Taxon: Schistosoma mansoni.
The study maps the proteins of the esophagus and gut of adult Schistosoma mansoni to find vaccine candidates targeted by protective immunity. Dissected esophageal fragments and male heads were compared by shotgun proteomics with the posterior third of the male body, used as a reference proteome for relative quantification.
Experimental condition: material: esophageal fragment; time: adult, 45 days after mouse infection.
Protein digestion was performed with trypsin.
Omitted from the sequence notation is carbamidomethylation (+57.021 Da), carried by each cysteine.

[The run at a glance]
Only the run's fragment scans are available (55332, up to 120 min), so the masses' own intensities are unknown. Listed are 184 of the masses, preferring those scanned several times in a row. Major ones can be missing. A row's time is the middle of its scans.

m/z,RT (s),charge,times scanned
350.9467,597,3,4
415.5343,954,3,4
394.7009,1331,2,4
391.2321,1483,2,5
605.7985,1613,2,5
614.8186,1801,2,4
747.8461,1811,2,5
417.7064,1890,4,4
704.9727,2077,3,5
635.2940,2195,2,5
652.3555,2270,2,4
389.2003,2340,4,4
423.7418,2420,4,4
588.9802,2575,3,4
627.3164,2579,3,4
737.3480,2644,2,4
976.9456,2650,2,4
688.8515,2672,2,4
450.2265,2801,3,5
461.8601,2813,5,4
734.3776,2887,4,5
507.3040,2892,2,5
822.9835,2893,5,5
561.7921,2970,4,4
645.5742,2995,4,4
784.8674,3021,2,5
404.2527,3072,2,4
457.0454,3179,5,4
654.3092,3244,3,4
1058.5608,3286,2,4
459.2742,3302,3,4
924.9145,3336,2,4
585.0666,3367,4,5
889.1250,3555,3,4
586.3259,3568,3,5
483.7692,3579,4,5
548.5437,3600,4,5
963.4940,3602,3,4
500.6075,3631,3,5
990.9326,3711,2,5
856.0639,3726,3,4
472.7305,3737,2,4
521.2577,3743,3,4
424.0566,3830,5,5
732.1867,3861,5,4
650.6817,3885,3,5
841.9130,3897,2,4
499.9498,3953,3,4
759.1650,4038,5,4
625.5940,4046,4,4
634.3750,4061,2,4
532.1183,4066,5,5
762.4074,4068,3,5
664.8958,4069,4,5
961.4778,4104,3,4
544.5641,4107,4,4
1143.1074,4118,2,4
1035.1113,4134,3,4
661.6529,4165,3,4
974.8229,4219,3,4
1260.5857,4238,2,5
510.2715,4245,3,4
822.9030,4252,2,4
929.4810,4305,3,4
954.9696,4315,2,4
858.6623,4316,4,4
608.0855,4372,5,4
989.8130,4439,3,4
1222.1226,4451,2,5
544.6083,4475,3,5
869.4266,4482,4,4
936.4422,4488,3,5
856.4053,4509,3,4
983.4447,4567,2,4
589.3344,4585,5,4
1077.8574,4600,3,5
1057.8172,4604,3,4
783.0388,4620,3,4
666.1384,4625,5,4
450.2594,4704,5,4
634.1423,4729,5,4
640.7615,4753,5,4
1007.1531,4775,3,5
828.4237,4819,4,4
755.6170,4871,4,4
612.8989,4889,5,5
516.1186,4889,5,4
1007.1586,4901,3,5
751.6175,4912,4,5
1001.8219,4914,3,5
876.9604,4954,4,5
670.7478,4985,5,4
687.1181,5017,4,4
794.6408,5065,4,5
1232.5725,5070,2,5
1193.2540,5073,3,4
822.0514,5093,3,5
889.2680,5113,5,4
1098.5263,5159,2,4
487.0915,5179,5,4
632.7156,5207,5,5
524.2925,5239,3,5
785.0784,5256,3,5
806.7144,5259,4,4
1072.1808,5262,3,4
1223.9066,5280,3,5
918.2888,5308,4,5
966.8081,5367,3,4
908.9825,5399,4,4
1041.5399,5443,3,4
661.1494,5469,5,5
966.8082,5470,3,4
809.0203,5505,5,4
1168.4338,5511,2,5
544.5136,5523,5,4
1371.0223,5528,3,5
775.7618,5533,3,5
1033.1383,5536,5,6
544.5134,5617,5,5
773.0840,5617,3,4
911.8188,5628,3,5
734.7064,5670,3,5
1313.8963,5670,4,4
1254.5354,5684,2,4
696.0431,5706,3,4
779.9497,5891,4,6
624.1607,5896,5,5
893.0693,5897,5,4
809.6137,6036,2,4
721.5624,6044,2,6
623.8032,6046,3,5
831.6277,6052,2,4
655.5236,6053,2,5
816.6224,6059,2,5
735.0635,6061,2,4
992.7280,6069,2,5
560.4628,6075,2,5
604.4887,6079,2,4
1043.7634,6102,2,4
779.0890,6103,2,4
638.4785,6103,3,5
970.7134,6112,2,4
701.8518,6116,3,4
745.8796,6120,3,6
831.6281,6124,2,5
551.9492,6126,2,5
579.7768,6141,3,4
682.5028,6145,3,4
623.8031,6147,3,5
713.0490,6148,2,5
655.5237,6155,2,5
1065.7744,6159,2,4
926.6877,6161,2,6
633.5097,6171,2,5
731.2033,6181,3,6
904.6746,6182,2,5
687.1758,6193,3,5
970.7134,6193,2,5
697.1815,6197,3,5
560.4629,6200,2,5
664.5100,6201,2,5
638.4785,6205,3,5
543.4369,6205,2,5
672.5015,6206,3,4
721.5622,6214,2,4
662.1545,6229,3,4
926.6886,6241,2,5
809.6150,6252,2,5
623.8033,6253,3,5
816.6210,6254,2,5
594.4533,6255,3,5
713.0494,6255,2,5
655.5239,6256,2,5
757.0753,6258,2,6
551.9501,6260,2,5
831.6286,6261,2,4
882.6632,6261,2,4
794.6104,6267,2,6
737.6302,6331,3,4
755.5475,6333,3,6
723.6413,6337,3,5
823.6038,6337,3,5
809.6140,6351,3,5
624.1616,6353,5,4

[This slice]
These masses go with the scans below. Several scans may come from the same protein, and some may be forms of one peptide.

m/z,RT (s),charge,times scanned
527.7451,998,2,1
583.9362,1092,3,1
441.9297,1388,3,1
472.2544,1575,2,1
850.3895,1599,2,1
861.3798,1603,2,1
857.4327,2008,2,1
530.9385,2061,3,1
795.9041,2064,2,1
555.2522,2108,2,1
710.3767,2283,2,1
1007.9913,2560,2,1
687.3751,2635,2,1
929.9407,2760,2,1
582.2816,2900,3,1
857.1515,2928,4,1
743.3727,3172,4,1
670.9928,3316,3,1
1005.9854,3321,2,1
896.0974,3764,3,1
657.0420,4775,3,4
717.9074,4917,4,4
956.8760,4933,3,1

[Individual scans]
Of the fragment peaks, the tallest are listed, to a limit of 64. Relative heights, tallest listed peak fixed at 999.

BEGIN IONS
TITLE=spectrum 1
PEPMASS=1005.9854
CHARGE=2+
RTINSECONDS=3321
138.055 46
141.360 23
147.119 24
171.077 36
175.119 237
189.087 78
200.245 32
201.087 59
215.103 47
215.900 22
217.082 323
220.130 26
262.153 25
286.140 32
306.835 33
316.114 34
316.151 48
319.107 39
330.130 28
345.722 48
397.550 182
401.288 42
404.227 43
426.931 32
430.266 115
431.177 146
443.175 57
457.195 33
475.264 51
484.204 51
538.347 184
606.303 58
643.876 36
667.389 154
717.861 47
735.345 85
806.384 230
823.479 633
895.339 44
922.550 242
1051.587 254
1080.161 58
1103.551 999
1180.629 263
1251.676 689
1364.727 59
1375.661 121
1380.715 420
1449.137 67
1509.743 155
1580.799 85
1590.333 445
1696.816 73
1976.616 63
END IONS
Matched peaks:
175.119 y_1
401.288 y_3
538.347 y_4
667.389 y_5
823.479 y_7
922.550 y_8
1051.587 y_9
1180.629 y_10
1251.676 y_11
1380.715 y_12
1509.743 y_13
1580.799 y_14
217.082 b_2
316.151 b_3
431.177 b_4
484.204 b_5-H2O
189.087 a_2
201.087 AE internal
215.103 VD internal
286.140 VDA internal
316.114 DAE internal
330.130 AEE internal
Peptide matches:
#1 SEVDAEEAEEVGVEHLLR [very high, 99%]
Protein: 26S proteasome non-ATPase regulatory subunit 7 (M67 family) (G4LX53)

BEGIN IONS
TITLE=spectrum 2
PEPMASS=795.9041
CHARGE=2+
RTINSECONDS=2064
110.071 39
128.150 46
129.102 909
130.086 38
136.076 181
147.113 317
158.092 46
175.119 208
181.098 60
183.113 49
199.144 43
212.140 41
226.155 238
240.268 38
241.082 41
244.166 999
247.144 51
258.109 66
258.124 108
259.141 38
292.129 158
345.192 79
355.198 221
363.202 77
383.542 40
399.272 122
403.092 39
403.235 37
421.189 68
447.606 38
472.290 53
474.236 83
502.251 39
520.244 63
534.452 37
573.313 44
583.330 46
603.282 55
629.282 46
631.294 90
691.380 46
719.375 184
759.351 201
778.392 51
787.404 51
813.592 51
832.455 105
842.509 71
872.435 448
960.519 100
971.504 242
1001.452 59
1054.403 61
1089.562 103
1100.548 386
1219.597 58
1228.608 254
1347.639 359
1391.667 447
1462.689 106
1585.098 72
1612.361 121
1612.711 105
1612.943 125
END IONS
Matched peaks:
147.113 y_1
244.166 y_2
502.251 y_4
631.294 y_5
759.351 y_6
872.435 y_7
971.504 y_8
1100.548 y_9
1228.608 y_10
1391.667 y_11
363.202 b_3
719.375 b_6
832.455 b_7
960.519 b_8
1089.562 b_9
1347.639 b_11
129.102 y_1-H2O
130.086 y_1-NH3
226.155 y_2-H2O
355.198 y_3-H2O
183.113 b_2-NH3
345.192 b_3-H2O
474.236 b_4-NH3
603.282 b_5-NH3
691.380 a_6
258.109 QE internal
292.129 YQ internal
136.076 imm(Y)
Peptide matches:
#1 KAYQEVLQEEEPK [very high, 99%]
Protein: Annexin B2 (C3VEV0)

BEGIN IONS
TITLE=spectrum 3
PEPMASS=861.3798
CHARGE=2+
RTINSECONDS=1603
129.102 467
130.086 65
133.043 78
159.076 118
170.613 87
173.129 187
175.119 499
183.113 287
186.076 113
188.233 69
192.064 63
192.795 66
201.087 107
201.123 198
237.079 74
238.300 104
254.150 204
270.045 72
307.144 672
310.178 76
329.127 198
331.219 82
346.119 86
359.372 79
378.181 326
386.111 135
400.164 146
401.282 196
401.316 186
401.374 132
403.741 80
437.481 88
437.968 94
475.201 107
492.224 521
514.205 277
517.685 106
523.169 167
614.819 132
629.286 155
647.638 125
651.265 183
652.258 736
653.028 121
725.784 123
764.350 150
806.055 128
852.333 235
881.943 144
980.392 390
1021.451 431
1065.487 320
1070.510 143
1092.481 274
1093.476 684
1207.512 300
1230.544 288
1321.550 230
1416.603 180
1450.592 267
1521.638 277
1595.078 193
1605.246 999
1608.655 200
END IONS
Matched peaks:
307.144 y_2
378.181 y_3
492.224 y_4
629.286 y_5
1021.451 y_8
1092.481 y_9
1207.512 y_10
1321.550 y_11
1450.592 y_12
1521.638 y_13
1608.655 y_14
201.123 b_2
852.333 b_8
980.392 b_9
1093.476 b_10
1230.544 b_11
129.102 y_1-H2O
130.086 y_1-NH3
475.201 y_4-NH3
183.113 b_2-H2O
254.150 b_3-H2O
173.129 a_2
1065.487 a_10
159.076 SA internal
201.087 AE internal
346.119 NAC internal
133.043 imm(C(cam))
Peptide matches:
#1 ISAENDAEQLHNACK + a sodium ion in place of a proton (+21.982 Da) (site open) [high, 90%]
Protein: Annexin B2 (C3VEV0)

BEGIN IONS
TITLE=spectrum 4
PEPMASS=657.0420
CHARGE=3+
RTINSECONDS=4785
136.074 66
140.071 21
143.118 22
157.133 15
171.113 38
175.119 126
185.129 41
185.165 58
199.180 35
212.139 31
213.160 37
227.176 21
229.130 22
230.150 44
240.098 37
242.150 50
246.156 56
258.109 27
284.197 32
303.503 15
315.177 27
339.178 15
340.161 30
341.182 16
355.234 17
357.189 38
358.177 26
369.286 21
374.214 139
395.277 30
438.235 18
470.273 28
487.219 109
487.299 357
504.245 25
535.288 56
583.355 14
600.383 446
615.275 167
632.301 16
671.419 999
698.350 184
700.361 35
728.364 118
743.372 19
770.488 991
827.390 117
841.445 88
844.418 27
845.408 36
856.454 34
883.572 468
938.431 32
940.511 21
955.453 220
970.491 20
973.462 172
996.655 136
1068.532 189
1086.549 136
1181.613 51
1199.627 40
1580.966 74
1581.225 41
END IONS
Matched peaks:
175.119 y_1
246.156 y_2
374.214 y_3
487.299 y_4
600.383 y_5
671.419 y_6
770.488 y_7
883.572 y_8
996.655 y_9
845.408 b_7
973.462 b_8
1086.549 b_9
1199.627 b_10
229.130 y_2-NH3
357.189 y_3-NH3
470.273 y_4-NH3
583.355 y_5-NH3
341.182 b_3-H2O
438.235 b_4-H2O
535.288 b_5-H2O
698.350 b_6-H2O
827.390 b_7-H2O
955.453 b_8-H2O
1068.532 b_9-H2O
1181.613 b_10-H2O
143.118 VA-CO internal
157.133 AL-CO internal
171.113 VA internal
185.129 AL internal
185.165 LV-CO internal
199.180 LL-CO internal
212.139 TK-H2O internal
213.160 LV internal
227.176 LL internal
230.150 TK internal
240.098 EQ-H2O internal
242.150 QL internal
258.109 EQ internal
284.197 LVA internal
355.234 QLL internal
358.177 PPY internal
487.219 PPYE internal
615.275 PPYEQ internal
728.364 PPYEQL internal
136.074 imm(Y)
Peptide matches:
#1 ETKPPYEQLLVALLQAR [very high, 99%]
Protein: Annexin B2 (C3VEV0)

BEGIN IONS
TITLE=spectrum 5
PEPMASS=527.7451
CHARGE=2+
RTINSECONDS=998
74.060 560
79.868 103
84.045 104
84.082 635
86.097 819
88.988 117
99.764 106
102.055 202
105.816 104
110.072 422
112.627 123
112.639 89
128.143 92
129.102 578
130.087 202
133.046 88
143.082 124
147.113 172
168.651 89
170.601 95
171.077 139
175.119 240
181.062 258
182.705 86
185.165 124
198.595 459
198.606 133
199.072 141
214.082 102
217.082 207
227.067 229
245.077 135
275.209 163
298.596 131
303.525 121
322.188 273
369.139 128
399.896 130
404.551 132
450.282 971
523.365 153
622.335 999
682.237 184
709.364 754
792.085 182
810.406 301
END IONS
Matched peaks:
147.113 y_1
450.282 y_3
622.335 y_5
709.364 y_6
810.406 y_7
245.077 b_2
129.102 y_1-H2O
130.087 y_1-NH3
227.067 b_2-H2O
102.055 a_1
217.082 a_2
74.060 imm(T)
84.045 imm(E-H2O)
84.082 imm(K-NH3)
Peptide matches:
#1 EDTSGDFRK [very high, 99%]
Protein: Annexin B2 (C3VEV0)

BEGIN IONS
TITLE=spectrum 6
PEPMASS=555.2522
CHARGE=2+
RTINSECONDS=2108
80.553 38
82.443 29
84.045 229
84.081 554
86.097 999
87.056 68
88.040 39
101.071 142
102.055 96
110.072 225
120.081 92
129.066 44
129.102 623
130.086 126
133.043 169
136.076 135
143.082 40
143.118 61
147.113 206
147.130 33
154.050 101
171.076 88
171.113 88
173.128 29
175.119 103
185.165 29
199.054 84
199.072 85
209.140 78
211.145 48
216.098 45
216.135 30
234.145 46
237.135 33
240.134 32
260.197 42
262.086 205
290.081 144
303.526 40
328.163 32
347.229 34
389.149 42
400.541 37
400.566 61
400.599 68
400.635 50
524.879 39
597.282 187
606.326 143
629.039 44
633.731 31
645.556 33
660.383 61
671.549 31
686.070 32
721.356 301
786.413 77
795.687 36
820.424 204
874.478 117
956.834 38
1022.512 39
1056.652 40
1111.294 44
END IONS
Matched peaks:
147.113 y_1
260.197 y_2
606.326 y_5
721.356 y_6
820.424 y_7
290.081 b_2
389.149 b_3
129.102 y_1-H2O
130.086 y_1-NH3
133.043 a_1
262.086 a_2
84.045 imm(E-H2O)
84.081 imm(K-NH3)
86.097 imm(L/I)
87.056 imm(N)
88.040 imm(D)
102.055 imm(E)
Peptide matches:
#1 CEVDMNTLK [very high, 99%]
Protein: a variant or close relative of Annexin B2 (C3VEV0)

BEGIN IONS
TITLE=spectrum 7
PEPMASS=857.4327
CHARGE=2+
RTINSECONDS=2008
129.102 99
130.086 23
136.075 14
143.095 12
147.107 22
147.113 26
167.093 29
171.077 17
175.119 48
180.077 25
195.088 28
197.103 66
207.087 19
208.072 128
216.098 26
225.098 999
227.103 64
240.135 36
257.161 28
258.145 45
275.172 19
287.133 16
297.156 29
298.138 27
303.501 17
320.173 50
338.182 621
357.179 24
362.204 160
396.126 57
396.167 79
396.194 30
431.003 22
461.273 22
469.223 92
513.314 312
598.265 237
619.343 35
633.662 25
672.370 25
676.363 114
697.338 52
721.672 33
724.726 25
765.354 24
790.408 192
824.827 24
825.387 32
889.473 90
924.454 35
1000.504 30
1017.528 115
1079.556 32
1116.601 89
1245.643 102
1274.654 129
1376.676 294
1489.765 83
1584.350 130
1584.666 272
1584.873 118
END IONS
Matched peaks:
147.113 y_1
275.172 y_2
362.204 y_3
461.273 y_4
619.343 y_6
676.363 y_7
790.408 y_8
889.473 y_9
1017.528 y_10
1116.601 y_11
1245.643 y_12
1376.676 y_13
1489.765 y_14
225.098 b_2
338.182 b_3
469.223 b_4
598.265 b_5
697.338 b_6
825.387 b_7
924.454 b_8
129.102 y_1-H2O
130.086 y_1-NH3
257.161 y_2-H2O
258.145 y_2-NH3
1000.504 y_10-NH3
207.087 b_2-H2O
320.173 b_3-H2O
197.103 a_2
216.098 SQ internal
357.179 EVQ internal
Peptide matches:
#1 SHIMEVQVNGGTVSQK [very high, 99%]
Protein: Putative 60s ribosomal protein L3 (A0A3Q0KFH7)

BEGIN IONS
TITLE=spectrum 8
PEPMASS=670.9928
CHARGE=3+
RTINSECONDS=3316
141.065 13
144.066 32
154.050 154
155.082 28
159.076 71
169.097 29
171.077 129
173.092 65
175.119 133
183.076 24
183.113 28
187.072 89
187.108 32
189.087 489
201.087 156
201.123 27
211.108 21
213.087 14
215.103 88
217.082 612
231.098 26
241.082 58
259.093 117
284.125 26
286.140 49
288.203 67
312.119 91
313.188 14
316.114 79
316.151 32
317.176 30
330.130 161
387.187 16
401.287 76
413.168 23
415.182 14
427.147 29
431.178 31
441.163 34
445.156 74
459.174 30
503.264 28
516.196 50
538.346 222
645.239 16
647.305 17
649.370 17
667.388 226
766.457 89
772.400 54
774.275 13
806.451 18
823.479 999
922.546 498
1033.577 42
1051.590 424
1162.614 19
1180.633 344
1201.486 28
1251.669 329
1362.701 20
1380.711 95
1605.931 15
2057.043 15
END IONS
Same neutral mass as scan 1, at another charge and at about the same time. The peaks in common include scan 1's y_4, y_5, y_7, y_8, y_9, y_10, y_11 and y_12.
Matched peaks:
175.119 y_1
288.203 y_2
401.287 y_3
538.346 y_4
667.388 y_5
766.457 y_6
823.479 y_7
922.546 y_8
1051.590 y_9
1180.633 y_10
1251.669 y_11
1380.711 y_12
217.082 b_2
316.151 b_3
431.178 b_4
806.451 y_7-NH3
1033.577 y_9-H2O
1162.614 y_10-H2O
1362.701 y_12-H2O
413.168 b_4-H2O
189.087 a_2
159.076 DA-CO internal
173.092 AE-CO internal
183.076 AE-H2O internal
187.072 DA internal
187.108 VD-CO internal
201.087 AE internal
215.103 VD internal
231.098 EE-CO internal
241.082 EE-H2O internal
259.093 EE internal
286.140 VDA internal
312.119 AEE-H2O internal
316.114 DAE internal
330.130 AEE internal
415.182 EVDA internal
445.156 DAEE internal
459.174 EEAE internal
Peptide matches:
#1 SEVDAEEAEEVGVEHLLR [very high, 99%]
Protein: 26S proteasome non-ATPase regulatory subunit 7 (M67 family) (G4LX53)

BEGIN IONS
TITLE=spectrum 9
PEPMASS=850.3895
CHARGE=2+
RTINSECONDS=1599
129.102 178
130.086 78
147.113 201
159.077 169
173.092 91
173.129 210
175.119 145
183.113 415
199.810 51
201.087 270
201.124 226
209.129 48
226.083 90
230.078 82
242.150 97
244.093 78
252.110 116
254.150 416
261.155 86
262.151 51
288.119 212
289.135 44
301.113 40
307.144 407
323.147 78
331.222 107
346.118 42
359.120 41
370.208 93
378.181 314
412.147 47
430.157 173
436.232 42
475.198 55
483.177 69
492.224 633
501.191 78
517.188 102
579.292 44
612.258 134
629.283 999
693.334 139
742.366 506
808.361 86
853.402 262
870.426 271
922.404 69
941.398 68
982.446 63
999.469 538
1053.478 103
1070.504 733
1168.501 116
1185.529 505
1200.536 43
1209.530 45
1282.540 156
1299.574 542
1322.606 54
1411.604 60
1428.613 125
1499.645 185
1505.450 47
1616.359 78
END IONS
Against scan 3, this peptide measures about 21.98 Da lighter. The peaks in common include scan 3's b_2, y_2, y_3, y_4 and y_5. Shifted by that mass: scan 3's y_8 to 999.469, y_9 to 1070.504, y_10 to 1185.529, y_11 to 1299.574, y_12 to 1428.613.
Matched peaks:
147.113 y_1
307.144 y_2
378.181 y_3
492.224 y_4
629.283 y_5
742.366 y_6
870.426 y_7
999.469 y_8
1070.504 y_9
1185.529 y_10
1299.574 y_11
1428.613 y_12
1499.645 y_13
201.124 b_2
1322.606 b_12
129.102 y_1-H2O
130.086 y_1-NH3
289.135 y_2-H2O
475.198 y_4-NH3
853.402 y_7-NH3
982.446 y_8-NH3
1168.501 y_10-NH3
1282.540 y_11-NH3
1411.604 y_12-NH3
183.113 b_2-H2O
254.150 b_3-H2O
612.258 b_6-H2O
1053.478 b_10-H2O
173.129 a_2
159.077 SA internal
173.092 AE-CO internal
201.087 AE internal
226.083 EN-H2O internal
230.078 ND internal
242.150 QL internal
244.093 EN internal
252.110 HN internal
288.119 SAE internal
301.113 NDA internal
323.147 HNA internal
346.118 NAC internal
359.120 END internal
430.157 AEND internal
436.232 LHNA internal
483.177 HNAC internal
Peptide matches:
#1 ISAENDAEQLHNACK [very high, 99%]
Protein: Annexin B2 (C3VEV0)

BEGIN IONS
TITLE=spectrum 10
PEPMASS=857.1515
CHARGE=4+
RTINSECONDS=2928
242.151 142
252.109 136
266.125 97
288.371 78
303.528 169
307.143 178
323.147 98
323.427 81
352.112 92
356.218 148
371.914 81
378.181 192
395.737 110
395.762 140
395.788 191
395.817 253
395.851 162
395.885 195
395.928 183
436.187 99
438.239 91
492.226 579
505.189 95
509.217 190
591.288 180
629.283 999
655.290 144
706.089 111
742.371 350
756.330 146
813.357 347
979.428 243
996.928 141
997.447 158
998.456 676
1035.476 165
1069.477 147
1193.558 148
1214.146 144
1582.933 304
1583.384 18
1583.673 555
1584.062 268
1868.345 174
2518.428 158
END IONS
Against scan 9, this peptide measures about 1725.81 Da heavier. Shared peaks include that scan's y_2, y_3, y_4, y_5 and y_6.
Matched peaks:
307.143 y_2
378.181 y_3
492.226 y_4
629.283 y_5
742.371 y_6
395.851 y_10(3+)
655.290 b_5
756.330 b_6
813.357 b_7
997.447 b_9
509.217 b_4-H2O
591.288 b_5-CH4SO
979.428 b_9-H2O
1193.558 b_11-H2O
242.151 QL internal
252.109 HN internal
266.125 HQ internal
323.147 HNA internal
Peptide matches:
#1 (+42.01)-M(+15.99)ISHQTGPSITFPDRISAENDAEQLHNACK [high, 90%]
Protein: Annexin B2 (C3VEV0)

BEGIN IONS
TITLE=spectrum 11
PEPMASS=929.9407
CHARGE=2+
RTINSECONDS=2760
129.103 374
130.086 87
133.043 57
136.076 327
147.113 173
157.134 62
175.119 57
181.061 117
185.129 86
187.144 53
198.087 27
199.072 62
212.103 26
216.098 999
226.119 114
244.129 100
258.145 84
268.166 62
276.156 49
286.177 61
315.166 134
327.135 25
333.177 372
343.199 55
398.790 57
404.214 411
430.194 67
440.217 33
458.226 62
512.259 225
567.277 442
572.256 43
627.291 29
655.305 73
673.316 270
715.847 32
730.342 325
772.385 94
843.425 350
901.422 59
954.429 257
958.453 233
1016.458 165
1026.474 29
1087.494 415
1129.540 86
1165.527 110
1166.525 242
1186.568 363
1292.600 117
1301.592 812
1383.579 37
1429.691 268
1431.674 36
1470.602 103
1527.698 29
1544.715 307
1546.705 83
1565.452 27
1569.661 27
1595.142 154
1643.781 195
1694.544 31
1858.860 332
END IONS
Matched peaks:
147.113 y_1
276.156 y_2
333.177 y_3
404.214 y_4
567.277 y_5
730.342 y_6
843.425 y_7
958.453 y_8
1087.494 y_9
1186.568 y_10
1301.592 y_11
1429.691 y_12
1544.715 y_13
1643.781 y_14
216.098 b_2
315.166 b_3
430.194 b_4
673.316 b_6
772.385 b_7
901.422 b_8
1016.458 b_9
1129.540 b_10
1292.600 b_11
129.103 y_1-H2O
130.086 y_1-NH3
258.145 y_2-H2O
1527.698 y_13-NH3
198.087 b_2-H2O
199.072 b_2-NH3
655.305 b_6-H2O
244.129 DK internal
327.135 YY internal
343.199 VDK internal
440.217 LYY internal
458.226 VDKD internal
136.076 imm(Y)
Peptide matches:
#1 SQVDKDVEDLYYAGEK [very high, 99%]
Protein: Annexin B2 (C3VEV0)

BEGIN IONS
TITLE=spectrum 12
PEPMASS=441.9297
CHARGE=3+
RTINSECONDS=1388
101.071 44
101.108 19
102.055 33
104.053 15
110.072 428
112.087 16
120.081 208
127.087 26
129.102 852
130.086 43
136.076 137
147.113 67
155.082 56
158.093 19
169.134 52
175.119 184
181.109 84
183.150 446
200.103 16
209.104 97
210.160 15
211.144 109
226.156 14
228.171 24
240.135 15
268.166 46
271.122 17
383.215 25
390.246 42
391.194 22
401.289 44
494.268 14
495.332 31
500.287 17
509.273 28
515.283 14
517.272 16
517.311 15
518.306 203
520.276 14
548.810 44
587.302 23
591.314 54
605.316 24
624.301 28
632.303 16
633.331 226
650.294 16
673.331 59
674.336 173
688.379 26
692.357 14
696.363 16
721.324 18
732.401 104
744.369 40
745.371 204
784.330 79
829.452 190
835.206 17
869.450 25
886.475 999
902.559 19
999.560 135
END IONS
Matched peaks:
175.119 y_1
390.246 y_3
518.306 y_4
633.331 y_5
732.401 y_6
829.452 y_7
886.475 y_8
999.560 y_9
500.287 y_9(2+)
548.810 y_10(2+)
228.171 b_2
495.332 b_5
158.093 y_1-NH3
869.450 y_8-NH3
210.160 b_2-H2O
211.144 b_2-NH3
101.108 a_1
268.166 PIG internal
101.071 imm(Q)
112.087 imm(R-NH3)
Peptide matches:
#1 KVPIGPVDQSKR [very high, 99%]
Protein: 26S proteasome non-ATPase regulatory subunit 7 (M67 family) (G4LX53)

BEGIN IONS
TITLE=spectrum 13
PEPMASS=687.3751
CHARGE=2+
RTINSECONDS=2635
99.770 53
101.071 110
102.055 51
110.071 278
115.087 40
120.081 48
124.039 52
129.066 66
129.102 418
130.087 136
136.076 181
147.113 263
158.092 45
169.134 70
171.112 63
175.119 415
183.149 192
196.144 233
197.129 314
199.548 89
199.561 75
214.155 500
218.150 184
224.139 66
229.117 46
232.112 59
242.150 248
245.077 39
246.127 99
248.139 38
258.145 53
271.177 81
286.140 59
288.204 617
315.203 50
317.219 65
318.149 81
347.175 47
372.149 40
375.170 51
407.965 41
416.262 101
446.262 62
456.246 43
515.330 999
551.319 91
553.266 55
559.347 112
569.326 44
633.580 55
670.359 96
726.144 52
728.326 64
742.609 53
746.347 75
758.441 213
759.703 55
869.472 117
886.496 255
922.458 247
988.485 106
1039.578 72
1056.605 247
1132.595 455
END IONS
Matched peaks:
147.113 y_1
218.150 y_2
317.219 y_3
446.262 y_4
559.347 y_5
758.441 y_7
886.496 y_8
1056.605 y_10
171.112 b_2
318.149 b_3
375.170 b_4
129.102 y_1-H2O
130.087 y_1-NH3
869.472 y_8-NH3
1039.578 y_10-NH3
347.175 a_4
101.071 imm(Q)
102.055 imm(E)
Peptide matches:
#1 IGM(+15.99)GLQAQLEVAK [very high, 99%]
Protein: Putative 60s ribosomal protein L3 (A0A3Q0KFH7)

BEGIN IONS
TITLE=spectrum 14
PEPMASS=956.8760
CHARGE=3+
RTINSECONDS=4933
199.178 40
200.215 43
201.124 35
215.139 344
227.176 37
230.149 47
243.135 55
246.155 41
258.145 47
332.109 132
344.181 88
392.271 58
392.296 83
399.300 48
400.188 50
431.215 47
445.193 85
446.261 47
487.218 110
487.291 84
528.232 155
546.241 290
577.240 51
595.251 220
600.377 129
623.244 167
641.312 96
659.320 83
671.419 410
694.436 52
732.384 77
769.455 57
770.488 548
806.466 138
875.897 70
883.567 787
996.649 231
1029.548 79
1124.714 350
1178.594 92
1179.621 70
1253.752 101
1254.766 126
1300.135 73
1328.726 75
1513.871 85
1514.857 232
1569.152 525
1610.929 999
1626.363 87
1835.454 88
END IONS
Relative to scan 4, this peptide measures about 899.50 Da heavier. Recurring here: scan 4's y_2, y_4, y_5, y_6, y_7, y_8 and y_9.
Matched peaks:
246.155 y_2
487.291 y_4
600.377 y_5
671.419 y_6
770.488 y_7
883.567 y_8
996.649 y_9
1124.714 y_10
1253.752 y_11
1513.871 y_13
1610.929 y_14
215.139 b_2
344.181 b_3
431.215 b_4
546.241 b_5
659.320 b_6
1029.548 b_9
528.232 b_5-H2O
641.312 b_6-H2O
199.178 II-CO internal
227.176 II internal
230.149 TK internal
243.135 LE internal
258.145 KE internal
332.109 ESD internal
445.193 LESD internal
487.218 PPYE internal
Peptide matches:
#1 TLESDIIKETKPPYEQLLVALLQAR [very high, 99%]
Protein: Annexin B2 (C3VEV0)

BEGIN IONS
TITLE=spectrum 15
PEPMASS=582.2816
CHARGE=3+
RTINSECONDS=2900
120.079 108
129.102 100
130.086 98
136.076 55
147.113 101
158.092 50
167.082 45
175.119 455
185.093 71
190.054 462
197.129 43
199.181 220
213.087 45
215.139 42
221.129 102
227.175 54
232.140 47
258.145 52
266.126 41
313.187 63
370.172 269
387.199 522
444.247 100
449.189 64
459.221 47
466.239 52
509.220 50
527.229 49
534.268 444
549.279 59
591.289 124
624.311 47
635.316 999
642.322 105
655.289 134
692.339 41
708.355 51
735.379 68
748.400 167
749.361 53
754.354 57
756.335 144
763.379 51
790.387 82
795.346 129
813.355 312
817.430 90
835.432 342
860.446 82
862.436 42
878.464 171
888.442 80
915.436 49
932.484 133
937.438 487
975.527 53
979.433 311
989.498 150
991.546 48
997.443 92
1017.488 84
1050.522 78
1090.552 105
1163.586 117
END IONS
Relative to scan 10, the neutral mass is about 1680.75 Da lighter. The peaks in common include scan 10's b_5, b_6, b_7 and b_9.
Matched peaks:
175.119 y_1
387.199 y_3
534.268 y_4
635.316 y_5
748.400 y_6
835.432 y_7
932.484 y_8
989.498 y_9
1090.552 y_10
190.054 b_1
527.229 b_4
655.289 b_5
756.335 b_6
813.355 b_7
997.443 b_9
158.092 y_1-NH3
370.172 y_3-NH3
509.220 b_4-H2O
591.289 b_5-CH4SO
692.339 b_6-CH4SO
749.361 b_7-CH4SO
795.346 b_7-H2O
979.433 b_9-H2O
167.082 PS-H2O internal
185.093 PS internal
197.129 IT-H2O internal
213.087 PD internal
215.139 IT internal
266.126 HQ internal
466.239 ISHQ internal
120.079 imm(F)
Peptide matches:
#1 (+42.01)-M(+15.99)ISHQTGPSITFPDR [very high, 99%]
Protein: Annexin B2 (C3VEV0)

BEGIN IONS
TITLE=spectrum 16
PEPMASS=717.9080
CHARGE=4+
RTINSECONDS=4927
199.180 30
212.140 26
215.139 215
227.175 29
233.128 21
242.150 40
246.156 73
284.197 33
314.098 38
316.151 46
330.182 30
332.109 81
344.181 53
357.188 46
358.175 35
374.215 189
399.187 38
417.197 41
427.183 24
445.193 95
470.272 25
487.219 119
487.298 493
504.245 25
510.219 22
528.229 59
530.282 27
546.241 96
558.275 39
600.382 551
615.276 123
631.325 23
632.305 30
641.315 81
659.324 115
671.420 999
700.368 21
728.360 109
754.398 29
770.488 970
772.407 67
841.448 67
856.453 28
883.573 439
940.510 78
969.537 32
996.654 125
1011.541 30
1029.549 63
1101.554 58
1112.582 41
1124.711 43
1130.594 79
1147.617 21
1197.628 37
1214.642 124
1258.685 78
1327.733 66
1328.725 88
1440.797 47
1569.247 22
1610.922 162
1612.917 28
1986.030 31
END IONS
Same neutral mass as scan 14, in a different charge state and at about the same time. The peaks in common include that scan's y_4, y_5, y_6, y_7, y_8, y_9, y_10 and y_14.
Matched peaks:
246.156 y_2
374.215 y_3
487.298 y_4
600.382 y_5
671.420 y_6
770.488 y_7
883.573 y_8
996.654 y_9
1124.711 y_10
1610.922 y_14
1327.733 y_23(2+)
215.139 b_2
344.181 b_3
546.241 b_5
659.324 b_6
772.407 b_7
1029.549 b_9
1130.594 b_10
1258.685 b_11
1986.030 b_17
357.188 y_3-NH3
470.272 y_4-NH3
528.229 b_5-H2O
641.315 b_6-H2O
754.398 b_7-H2O
1011.541 b_9-H2O
1112.582 b_10-H2O
631.325 a_6
199.180 II-CO internal
227.175 II internal
242.150 QL internal
284.197 LVA internal
314.098 ESD-H2O internal
316.151 SDI internal
332.109 ESD internal
358.175 PPY internal
445.193 LESD internal
487.219 PPYE internal
615.276 PPYEQ internal
728.360 PPYEQL internal
Peptide matches:
#1 TLESDIIKETKPPYEQLLVALLQAR [very high, 99%]
Protein: Annexin B2 (C3VEV0)

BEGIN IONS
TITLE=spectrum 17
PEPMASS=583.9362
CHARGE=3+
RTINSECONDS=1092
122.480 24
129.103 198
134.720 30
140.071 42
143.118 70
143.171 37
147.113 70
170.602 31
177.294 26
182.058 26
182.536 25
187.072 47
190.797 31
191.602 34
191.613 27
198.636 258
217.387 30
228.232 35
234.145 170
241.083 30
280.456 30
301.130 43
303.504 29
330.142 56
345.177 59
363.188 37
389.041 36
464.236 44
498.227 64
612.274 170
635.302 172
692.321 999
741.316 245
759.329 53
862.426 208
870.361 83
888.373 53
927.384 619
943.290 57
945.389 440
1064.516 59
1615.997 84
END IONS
Matched peaks:
147.113 y_1
234.145 y_2
363.188 y_3
464.236 y_4
635.302 y_6
692.321 y_7
862.426 y_9
759.329 b_6
888.373 b_7
945.389 b_8
129.103 y_1-H2O
345.177 y_3-H2O
498.227 b_4-H2O
612.274 b_5-H2O
741.316 b_6-H2O
870.361 b_7-H2O
927.384 b_8-H2O
187.072 EG internal
330.142 GGNT internal
Peptide matches:
#1 ETERNEEGLGGNTESK [very high, 99%]
Protein: 26S proteasome non-ATPase regulatory subunit 7 (M67 family) (G4LX53)

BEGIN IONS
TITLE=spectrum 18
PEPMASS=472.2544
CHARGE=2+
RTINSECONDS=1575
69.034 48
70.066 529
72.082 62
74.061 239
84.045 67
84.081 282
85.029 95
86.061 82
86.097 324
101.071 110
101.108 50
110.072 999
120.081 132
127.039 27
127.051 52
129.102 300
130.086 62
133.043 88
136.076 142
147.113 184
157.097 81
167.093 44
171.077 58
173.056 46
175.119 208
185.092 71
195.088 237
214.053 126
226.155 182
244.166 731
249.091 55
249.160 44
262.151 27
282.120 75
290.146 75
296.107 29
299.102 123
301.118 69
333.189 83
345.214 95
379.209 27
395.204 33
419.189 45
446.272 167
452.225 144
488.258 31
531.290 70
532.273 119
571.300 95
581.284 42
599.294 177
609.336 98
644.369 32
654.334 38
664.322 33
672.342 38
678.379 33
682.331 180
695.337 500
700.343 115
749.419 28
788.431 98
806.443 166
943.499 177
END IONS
Matched peaks:
147.113 y_1
244.166 y_2
345.214 y_3
749.419 y_7
806.443 y_8
195.088 b_2
282.120 b_3
395.204 b_4
452.225 b_5
599.294 b_6
700.343 b_7
129.102 y_1-H2O
130.086 y_1-NH3
226.155 y_2-H2O
531.290 y_5-H2O
532.273 y_5-NH3
788.431 y_8-H2O
581.284 b_6-H2O
682.331 b_7-H2O
167.093 a_2
571.300 a_6
943.499 prec
70.066 imm(P)
74.061 imm(T)
84.081 imm(K-NH3)
86.097 imm(L/I)
101.108 imm(K)
110.072 imm(H)
120.081 imm(F)
Peptide matches:
#1 HGSLGFTPK [very high, 99%]
Protein: Putative 60s ribosomal protein L3 (A0A3Q0KFH7)

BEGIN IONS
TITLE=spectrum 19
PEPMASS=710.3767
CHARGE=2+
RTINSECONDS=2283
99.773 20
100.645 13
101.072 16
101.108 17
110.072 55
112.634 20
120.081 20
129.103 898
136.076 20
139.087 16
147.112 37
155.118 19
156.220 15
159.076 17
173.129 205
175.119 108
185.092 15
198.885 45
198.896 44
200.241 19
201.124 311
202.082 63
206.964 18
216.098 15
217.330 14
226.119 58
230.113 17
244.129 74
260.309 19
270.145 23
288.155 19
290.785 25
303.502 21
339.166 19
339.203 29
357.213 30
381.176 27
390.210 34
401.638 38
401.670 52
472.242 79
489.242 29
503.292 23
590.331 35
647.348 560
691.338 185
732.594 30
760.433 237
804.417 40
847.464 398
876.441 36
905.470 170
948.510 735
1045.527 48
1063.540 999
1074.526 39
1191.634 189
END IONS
Matched peaks:
175.119 y_1
390.210 y_3
503.292 y_4
590.331 y_5
647.348 y_6
760.433 y_7
847.464 y_8
948.510 y_9
1063.540 y_10
1191.634 y_11
357.213 b_3
472.242 b_4
1045.527 y_10-H2O
339.203 b_3-H2O
201.124 a_2
216.098 SQ internal
244.129 KD internal
270.145 SLS-H2O internal
288.155 SLS internal
101.072 imm(Q)
101.108 imm(K)
Peptide matches:
#1 DIKDTSLGSLSQR [very high, 99%]
Protein: 26S proteasome non-ATPase regulatory subunit 7 (M67 family) (G4LX53)

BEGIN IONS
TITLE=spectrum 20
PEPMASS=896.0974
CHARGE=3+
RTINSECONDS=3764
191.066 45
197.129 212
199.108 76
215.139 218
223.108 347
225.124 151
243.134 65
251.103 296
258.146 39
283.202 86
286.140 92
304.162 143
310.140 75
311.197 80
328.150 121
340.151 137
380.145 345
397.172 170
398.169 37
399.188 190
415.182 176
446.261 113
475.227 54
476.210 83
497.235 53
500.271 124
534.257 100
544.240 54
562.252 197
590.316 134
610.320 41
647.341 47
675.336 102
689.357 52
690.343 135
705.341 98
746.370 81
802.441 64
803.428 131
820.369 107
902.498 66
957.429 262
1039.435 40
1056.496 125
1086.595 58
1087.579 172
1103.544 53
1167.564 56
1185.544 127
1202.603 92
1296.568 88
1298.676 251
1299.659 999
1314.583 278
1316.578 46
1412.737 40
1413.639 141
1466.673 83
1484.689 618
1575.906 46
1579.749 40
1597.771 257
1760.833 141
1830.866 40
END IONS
Matched peaks:
446.261 y_4
590.316 y_6
705.341 y_7
820.369 y_8
957.429 y_9
1056.496 y_10
1185.544 y_11
1314.583 y_12
1413.639 y_13
1484.689 y_14
1597.771 y_15
1760.833 y_16
243.134 b_2
415.182 b_4
1202.603 b_11
258.146 y_5-H2O(2+)
1296.568 y_12-H2O
1466.673 y_14-H2O
1579.749 y_15-H2O
225.124 b_2-H2O
340.151 b_3-H2O
397.172 b_4-H2O
215.139 a_2
199.108 PT internal
286.140 IDG internal
310.140 PTE-H2O internal
328.150 PTE internal
399.188 PTEA internal
562.252 PTEAY internal
675.336 PTEAYI internal
Peptide matches:
#1 EIDGLPTEAYIAVEEVHDDGSPTTK [very high, 99%]
Protein: 26S proteasome non-ATPase regulatory subunit 7 (M67 family) (G4LX53)

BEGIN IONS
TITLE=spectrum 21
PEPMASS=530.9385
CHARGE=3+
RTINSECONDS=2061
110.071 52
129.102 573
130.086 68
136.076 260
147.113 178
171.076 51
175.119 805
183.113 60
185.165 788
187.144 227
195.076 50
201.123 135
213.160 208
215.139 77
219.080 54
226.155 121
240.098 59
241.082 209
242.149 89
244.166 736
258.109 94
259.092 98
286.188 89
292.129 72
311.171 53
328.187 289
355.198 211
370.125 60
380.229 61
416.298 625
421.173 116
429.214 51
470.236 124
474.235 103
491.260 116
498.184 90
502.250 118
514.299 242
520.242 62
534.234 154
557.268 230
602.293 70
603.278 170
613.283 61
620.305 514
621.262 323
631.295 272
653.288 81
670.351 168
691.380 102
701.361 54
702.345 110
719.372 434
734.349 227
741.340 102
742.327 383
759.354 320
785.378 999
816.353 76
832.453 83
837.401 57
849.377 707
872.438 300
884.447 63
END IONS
The same neutral mass as scan 2, at another charge and at about the same time. The peaks in common include that scan's b_6, b_7, y_1, y_2, y_4, y_5, y_6 and y_7.
Matched peaks:
147.113 y_1
244.166 y_2
502.250 y_4
631.295 y_5
759.354 y_6
872.438 y_7
491.260 b_4
620.305 b_5
719.372 b_6
832.453 b_7
129.102 y_1-H2O
130.086 y_1-NH3
226.155 y_2-H2O
355.198 y_3-H2O
613.283 y_5-H2O
741.340 y_6-H2O
742.327 y_6-NH3
183.113 b_2-NH3
474.235 b_4-NH3
602.293 b_5-H2O
603.278 b_5-NH3
701.361 b_6-H2O
702.345 b_6-NH3
691.380 a_6
421.173 YQE internal
520.242 YQEV internal
136.076 imm(Y)
Peptide matches:
#1 KAYQEVLQEEEPK [very high, 99%]
Protein: Annexin B2 (C3VEV0)

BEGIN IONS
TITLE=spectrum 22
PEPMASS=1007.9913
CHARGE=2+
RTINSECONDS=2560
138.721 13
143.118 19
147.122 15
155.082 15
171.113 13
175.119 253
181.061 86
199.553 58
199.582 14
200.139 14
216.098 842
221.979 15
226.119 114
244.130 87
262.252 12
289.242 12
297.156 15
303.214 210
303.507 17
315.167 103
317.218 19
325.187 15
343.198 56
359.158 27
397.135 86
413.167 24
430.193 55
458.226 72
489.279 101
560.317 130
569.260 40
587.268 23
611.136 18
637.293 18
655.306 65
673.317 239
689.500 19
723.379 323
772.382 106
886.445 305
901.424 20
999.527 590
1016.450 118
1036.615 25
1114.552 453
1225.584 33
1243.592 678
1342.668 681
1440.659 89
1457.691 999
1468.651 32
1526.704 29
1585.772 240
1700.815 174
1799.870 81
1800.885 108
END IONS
Relative to scan 11, this peptide measures about 156.10 Da heavier. Recurring here: that scan's b_2, b_3, b_4, b_6, b_7, b_8 and b_9. Shifted by that mass: scan 11's y_1 to 303.214 (y_2 here), y_3 to 489.279 (y_4 here), y_4 to 560.317 (y_5 here), y_5 to 723.379 (y_6 here), y_6 to 886.445 (y_7 here).
Matched peaks:
175.119 y_1
303.214 y_2
489.279 y_4
560.317 y_5
723.379 y_6
886.445 y_7
999.527 y_8
1114.552 y_9
1243.592 y_10
1342.668 y_11
1457.691 y_12
1585.772 y_13
1700.815 y_14
1799.870 y_15
216.098 b_2
315.167 b_3
430.193 b_4
673.317 b_6
772.382 b_7
901.424 b_8
1016.450 b_9
1526.704 b_13
1225.584 y_10-H2O
1440.659 y_12-NH3
297.156 b_3-H2O
413.167 b_4-NH3
655.306 b_6-H2O
244.130 DK internal
343.198 VDK internal
359.158 DKD internal
458.226 VDKD internal
1800.885 y_15 M+1
Peptide matches:
#1 SQVDKDVEDLYYAGEKR [very high, 99%]
Protein: Annexin B2 (C3VEV0)

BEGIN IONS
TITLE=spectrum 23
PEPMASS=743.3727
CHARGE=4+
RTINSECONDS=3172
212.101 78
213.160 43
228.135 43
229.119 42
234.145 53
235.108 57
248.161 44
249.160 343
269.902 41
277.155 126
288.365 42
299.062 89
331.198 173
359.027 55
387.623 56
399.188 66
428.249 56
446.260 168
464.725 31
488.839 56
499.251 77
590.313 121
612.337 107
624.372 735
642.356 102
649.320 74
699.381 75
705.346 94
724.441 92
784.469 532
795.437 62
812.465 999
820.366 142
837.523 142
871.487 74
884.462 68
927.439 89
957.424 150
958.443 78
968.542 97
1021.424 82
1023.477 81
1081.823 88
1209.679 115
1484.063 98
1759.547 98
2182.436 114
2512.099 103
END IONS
Against scan 20, the neutral mass is about 284.19 Da heavier. The peaks in common include that scan's y_4, y_6, y_7, y_8 and y_9. Moved by the same mass: that scan's b_4 to 699.381 (b_6 here).
Matched peaks:
248.161 y_2
446.260 y_4
590.313 y_6
705.346 y_7
820.366 y_8
957.424 y_9
642.356 b_5
699.381 b_6
812.465 b_7
331.198 y_3-H2O
428.249 y_4-H2O
795.437 b_7-NH3
884.462 b_16-H2O(2+)
784.469 a_7
399.188 PTEA internal
Peptide matches:
#1 RKEIDGLPTEAYIAVEEVHDDGSPTTK [high, 90%]
Protein: 26S proteasome non-ATPase regulatory subunit 7 (M67 family) (G4LX53)

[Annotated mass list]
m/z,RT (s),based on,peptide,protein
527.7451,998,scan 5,EDTSGDFRK,Annexin B2 (C3VEV0)
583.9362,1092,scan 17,ETERNEEGLGGNTESK,26S proteasome non-ATPase regulatory subunit 7 (M67 family) (G4LX53)
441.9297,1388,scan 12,KVPIGPVDQSKR,26S proteasome non-ATPase regulatory subunit 7 (M67 family) (G4LX53)
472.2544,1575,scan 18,HGSLGFTPK,Putative 60s ribosomal protein L3 (A0A3Q0KFH7)
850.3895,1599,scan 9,ISAENDAEQLHNACK,Annexin B2 (C3VEV0)
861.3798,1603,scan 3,ISAENDAEQLHNACK with a sodium ion in place of a proton (+21.982 Da) (unlocalised),Annexin B2 (C3VEV0)
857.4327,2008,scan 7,SHIMEVQVNGGTVSQK,Putative 60s ribosomal protein L3 (A0A3Q0KFH7)
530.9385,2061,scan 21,KAYQEVLQEEEPK,Annexin B2 (C3VEV0)
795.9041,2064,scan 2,KAYQEVLQEEEPK,Annexin B2 (C3VEV0)
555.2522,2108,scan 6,CEVDMNTLK,a variant or close relative of Annexin B2 (C3VEV0)
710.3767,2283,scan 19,DIKDTSLGSLSQR,26S proteasome non-ATPase regulatory subunit 7 (M67 family) (G4LX53)
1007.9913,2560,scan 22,SQVDKDVEDLYYAGEKR,Annexin B2 (C3VEV0)
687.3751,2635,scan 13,IGM(+15.99)GLQAQLEVAK,Putative 60s ribosomal protein L3 (A0A3Q0KFH7)
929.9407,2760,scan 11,SQVDKDVEDLYYAGEK,Annexin B2 (C3VEV0)
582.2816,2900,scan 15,(+42.01)-M(+15.99)ISHQTGPSITFPDR,Annexin B2 (C3VEV0)
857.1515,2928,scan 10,(+42.01)-M(+15.99)ISHQTGPSITFPDRISAENDAEQLHNACK,Annexin B2 (C3VEV0)
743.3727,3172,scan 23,RKEIDGLPTEAYIAVEEVHDDGSPTTK,26S proteasome non-ATPase regulatory subunit 7 (M67 family) (G4LX53)
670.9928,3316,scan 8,SEVDAEEAEEVGVEHLLR,26S proteasome non-ATPase regulatory subunit 7 (M67 family) (G4LX53)
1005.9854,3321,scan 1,SEVDAEEAEEVGVEHLLR,26S proteasome non-ATPase regulatory subunit 7 (M67 family) (G4LX53)
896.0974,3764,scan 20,EIDGLPTEAYIAVEEVHDDGSPTTK,26S proteasome non-ATPase regulatory subunit 7 (M67 family) (G4LX53)
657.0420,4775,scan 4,ETKPPYEQLLVALLQAR,Annexin B2 (C3VEV0)
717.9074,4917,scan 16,TLESDIIKETKPPYEQLLVALLQAR,Annexin B2 (C3VEV0)
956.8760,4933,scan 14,TLESDIIKETKPPYEQLLVALLQAR,Annexin B2 (C3VEV0)

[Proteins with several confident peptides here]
- Scans 1, 8, 12, 17, 19, 20 and 23: 6 peptides of 26S proteasome non-ATPase regulatory subunit 7 (M67 family) (G4LX53). These scans cover residues 144-170, 177-207 and 301-328 of its 360 residues.
- Scans 2, 3, 4, 5, 6, 9, 10, 11, 14, 15, 16, 21 and 22: 10 peptides of Annexin B2 (C3VEV0) or of its close relatives.
- Scans 7, 13 and 18: 3 peptides of Putative 60s ribosomal protein L3 (A0A3Q0KFH7). These scans cover residues 11-19, 178-193 and 287-299 of its 419 residues.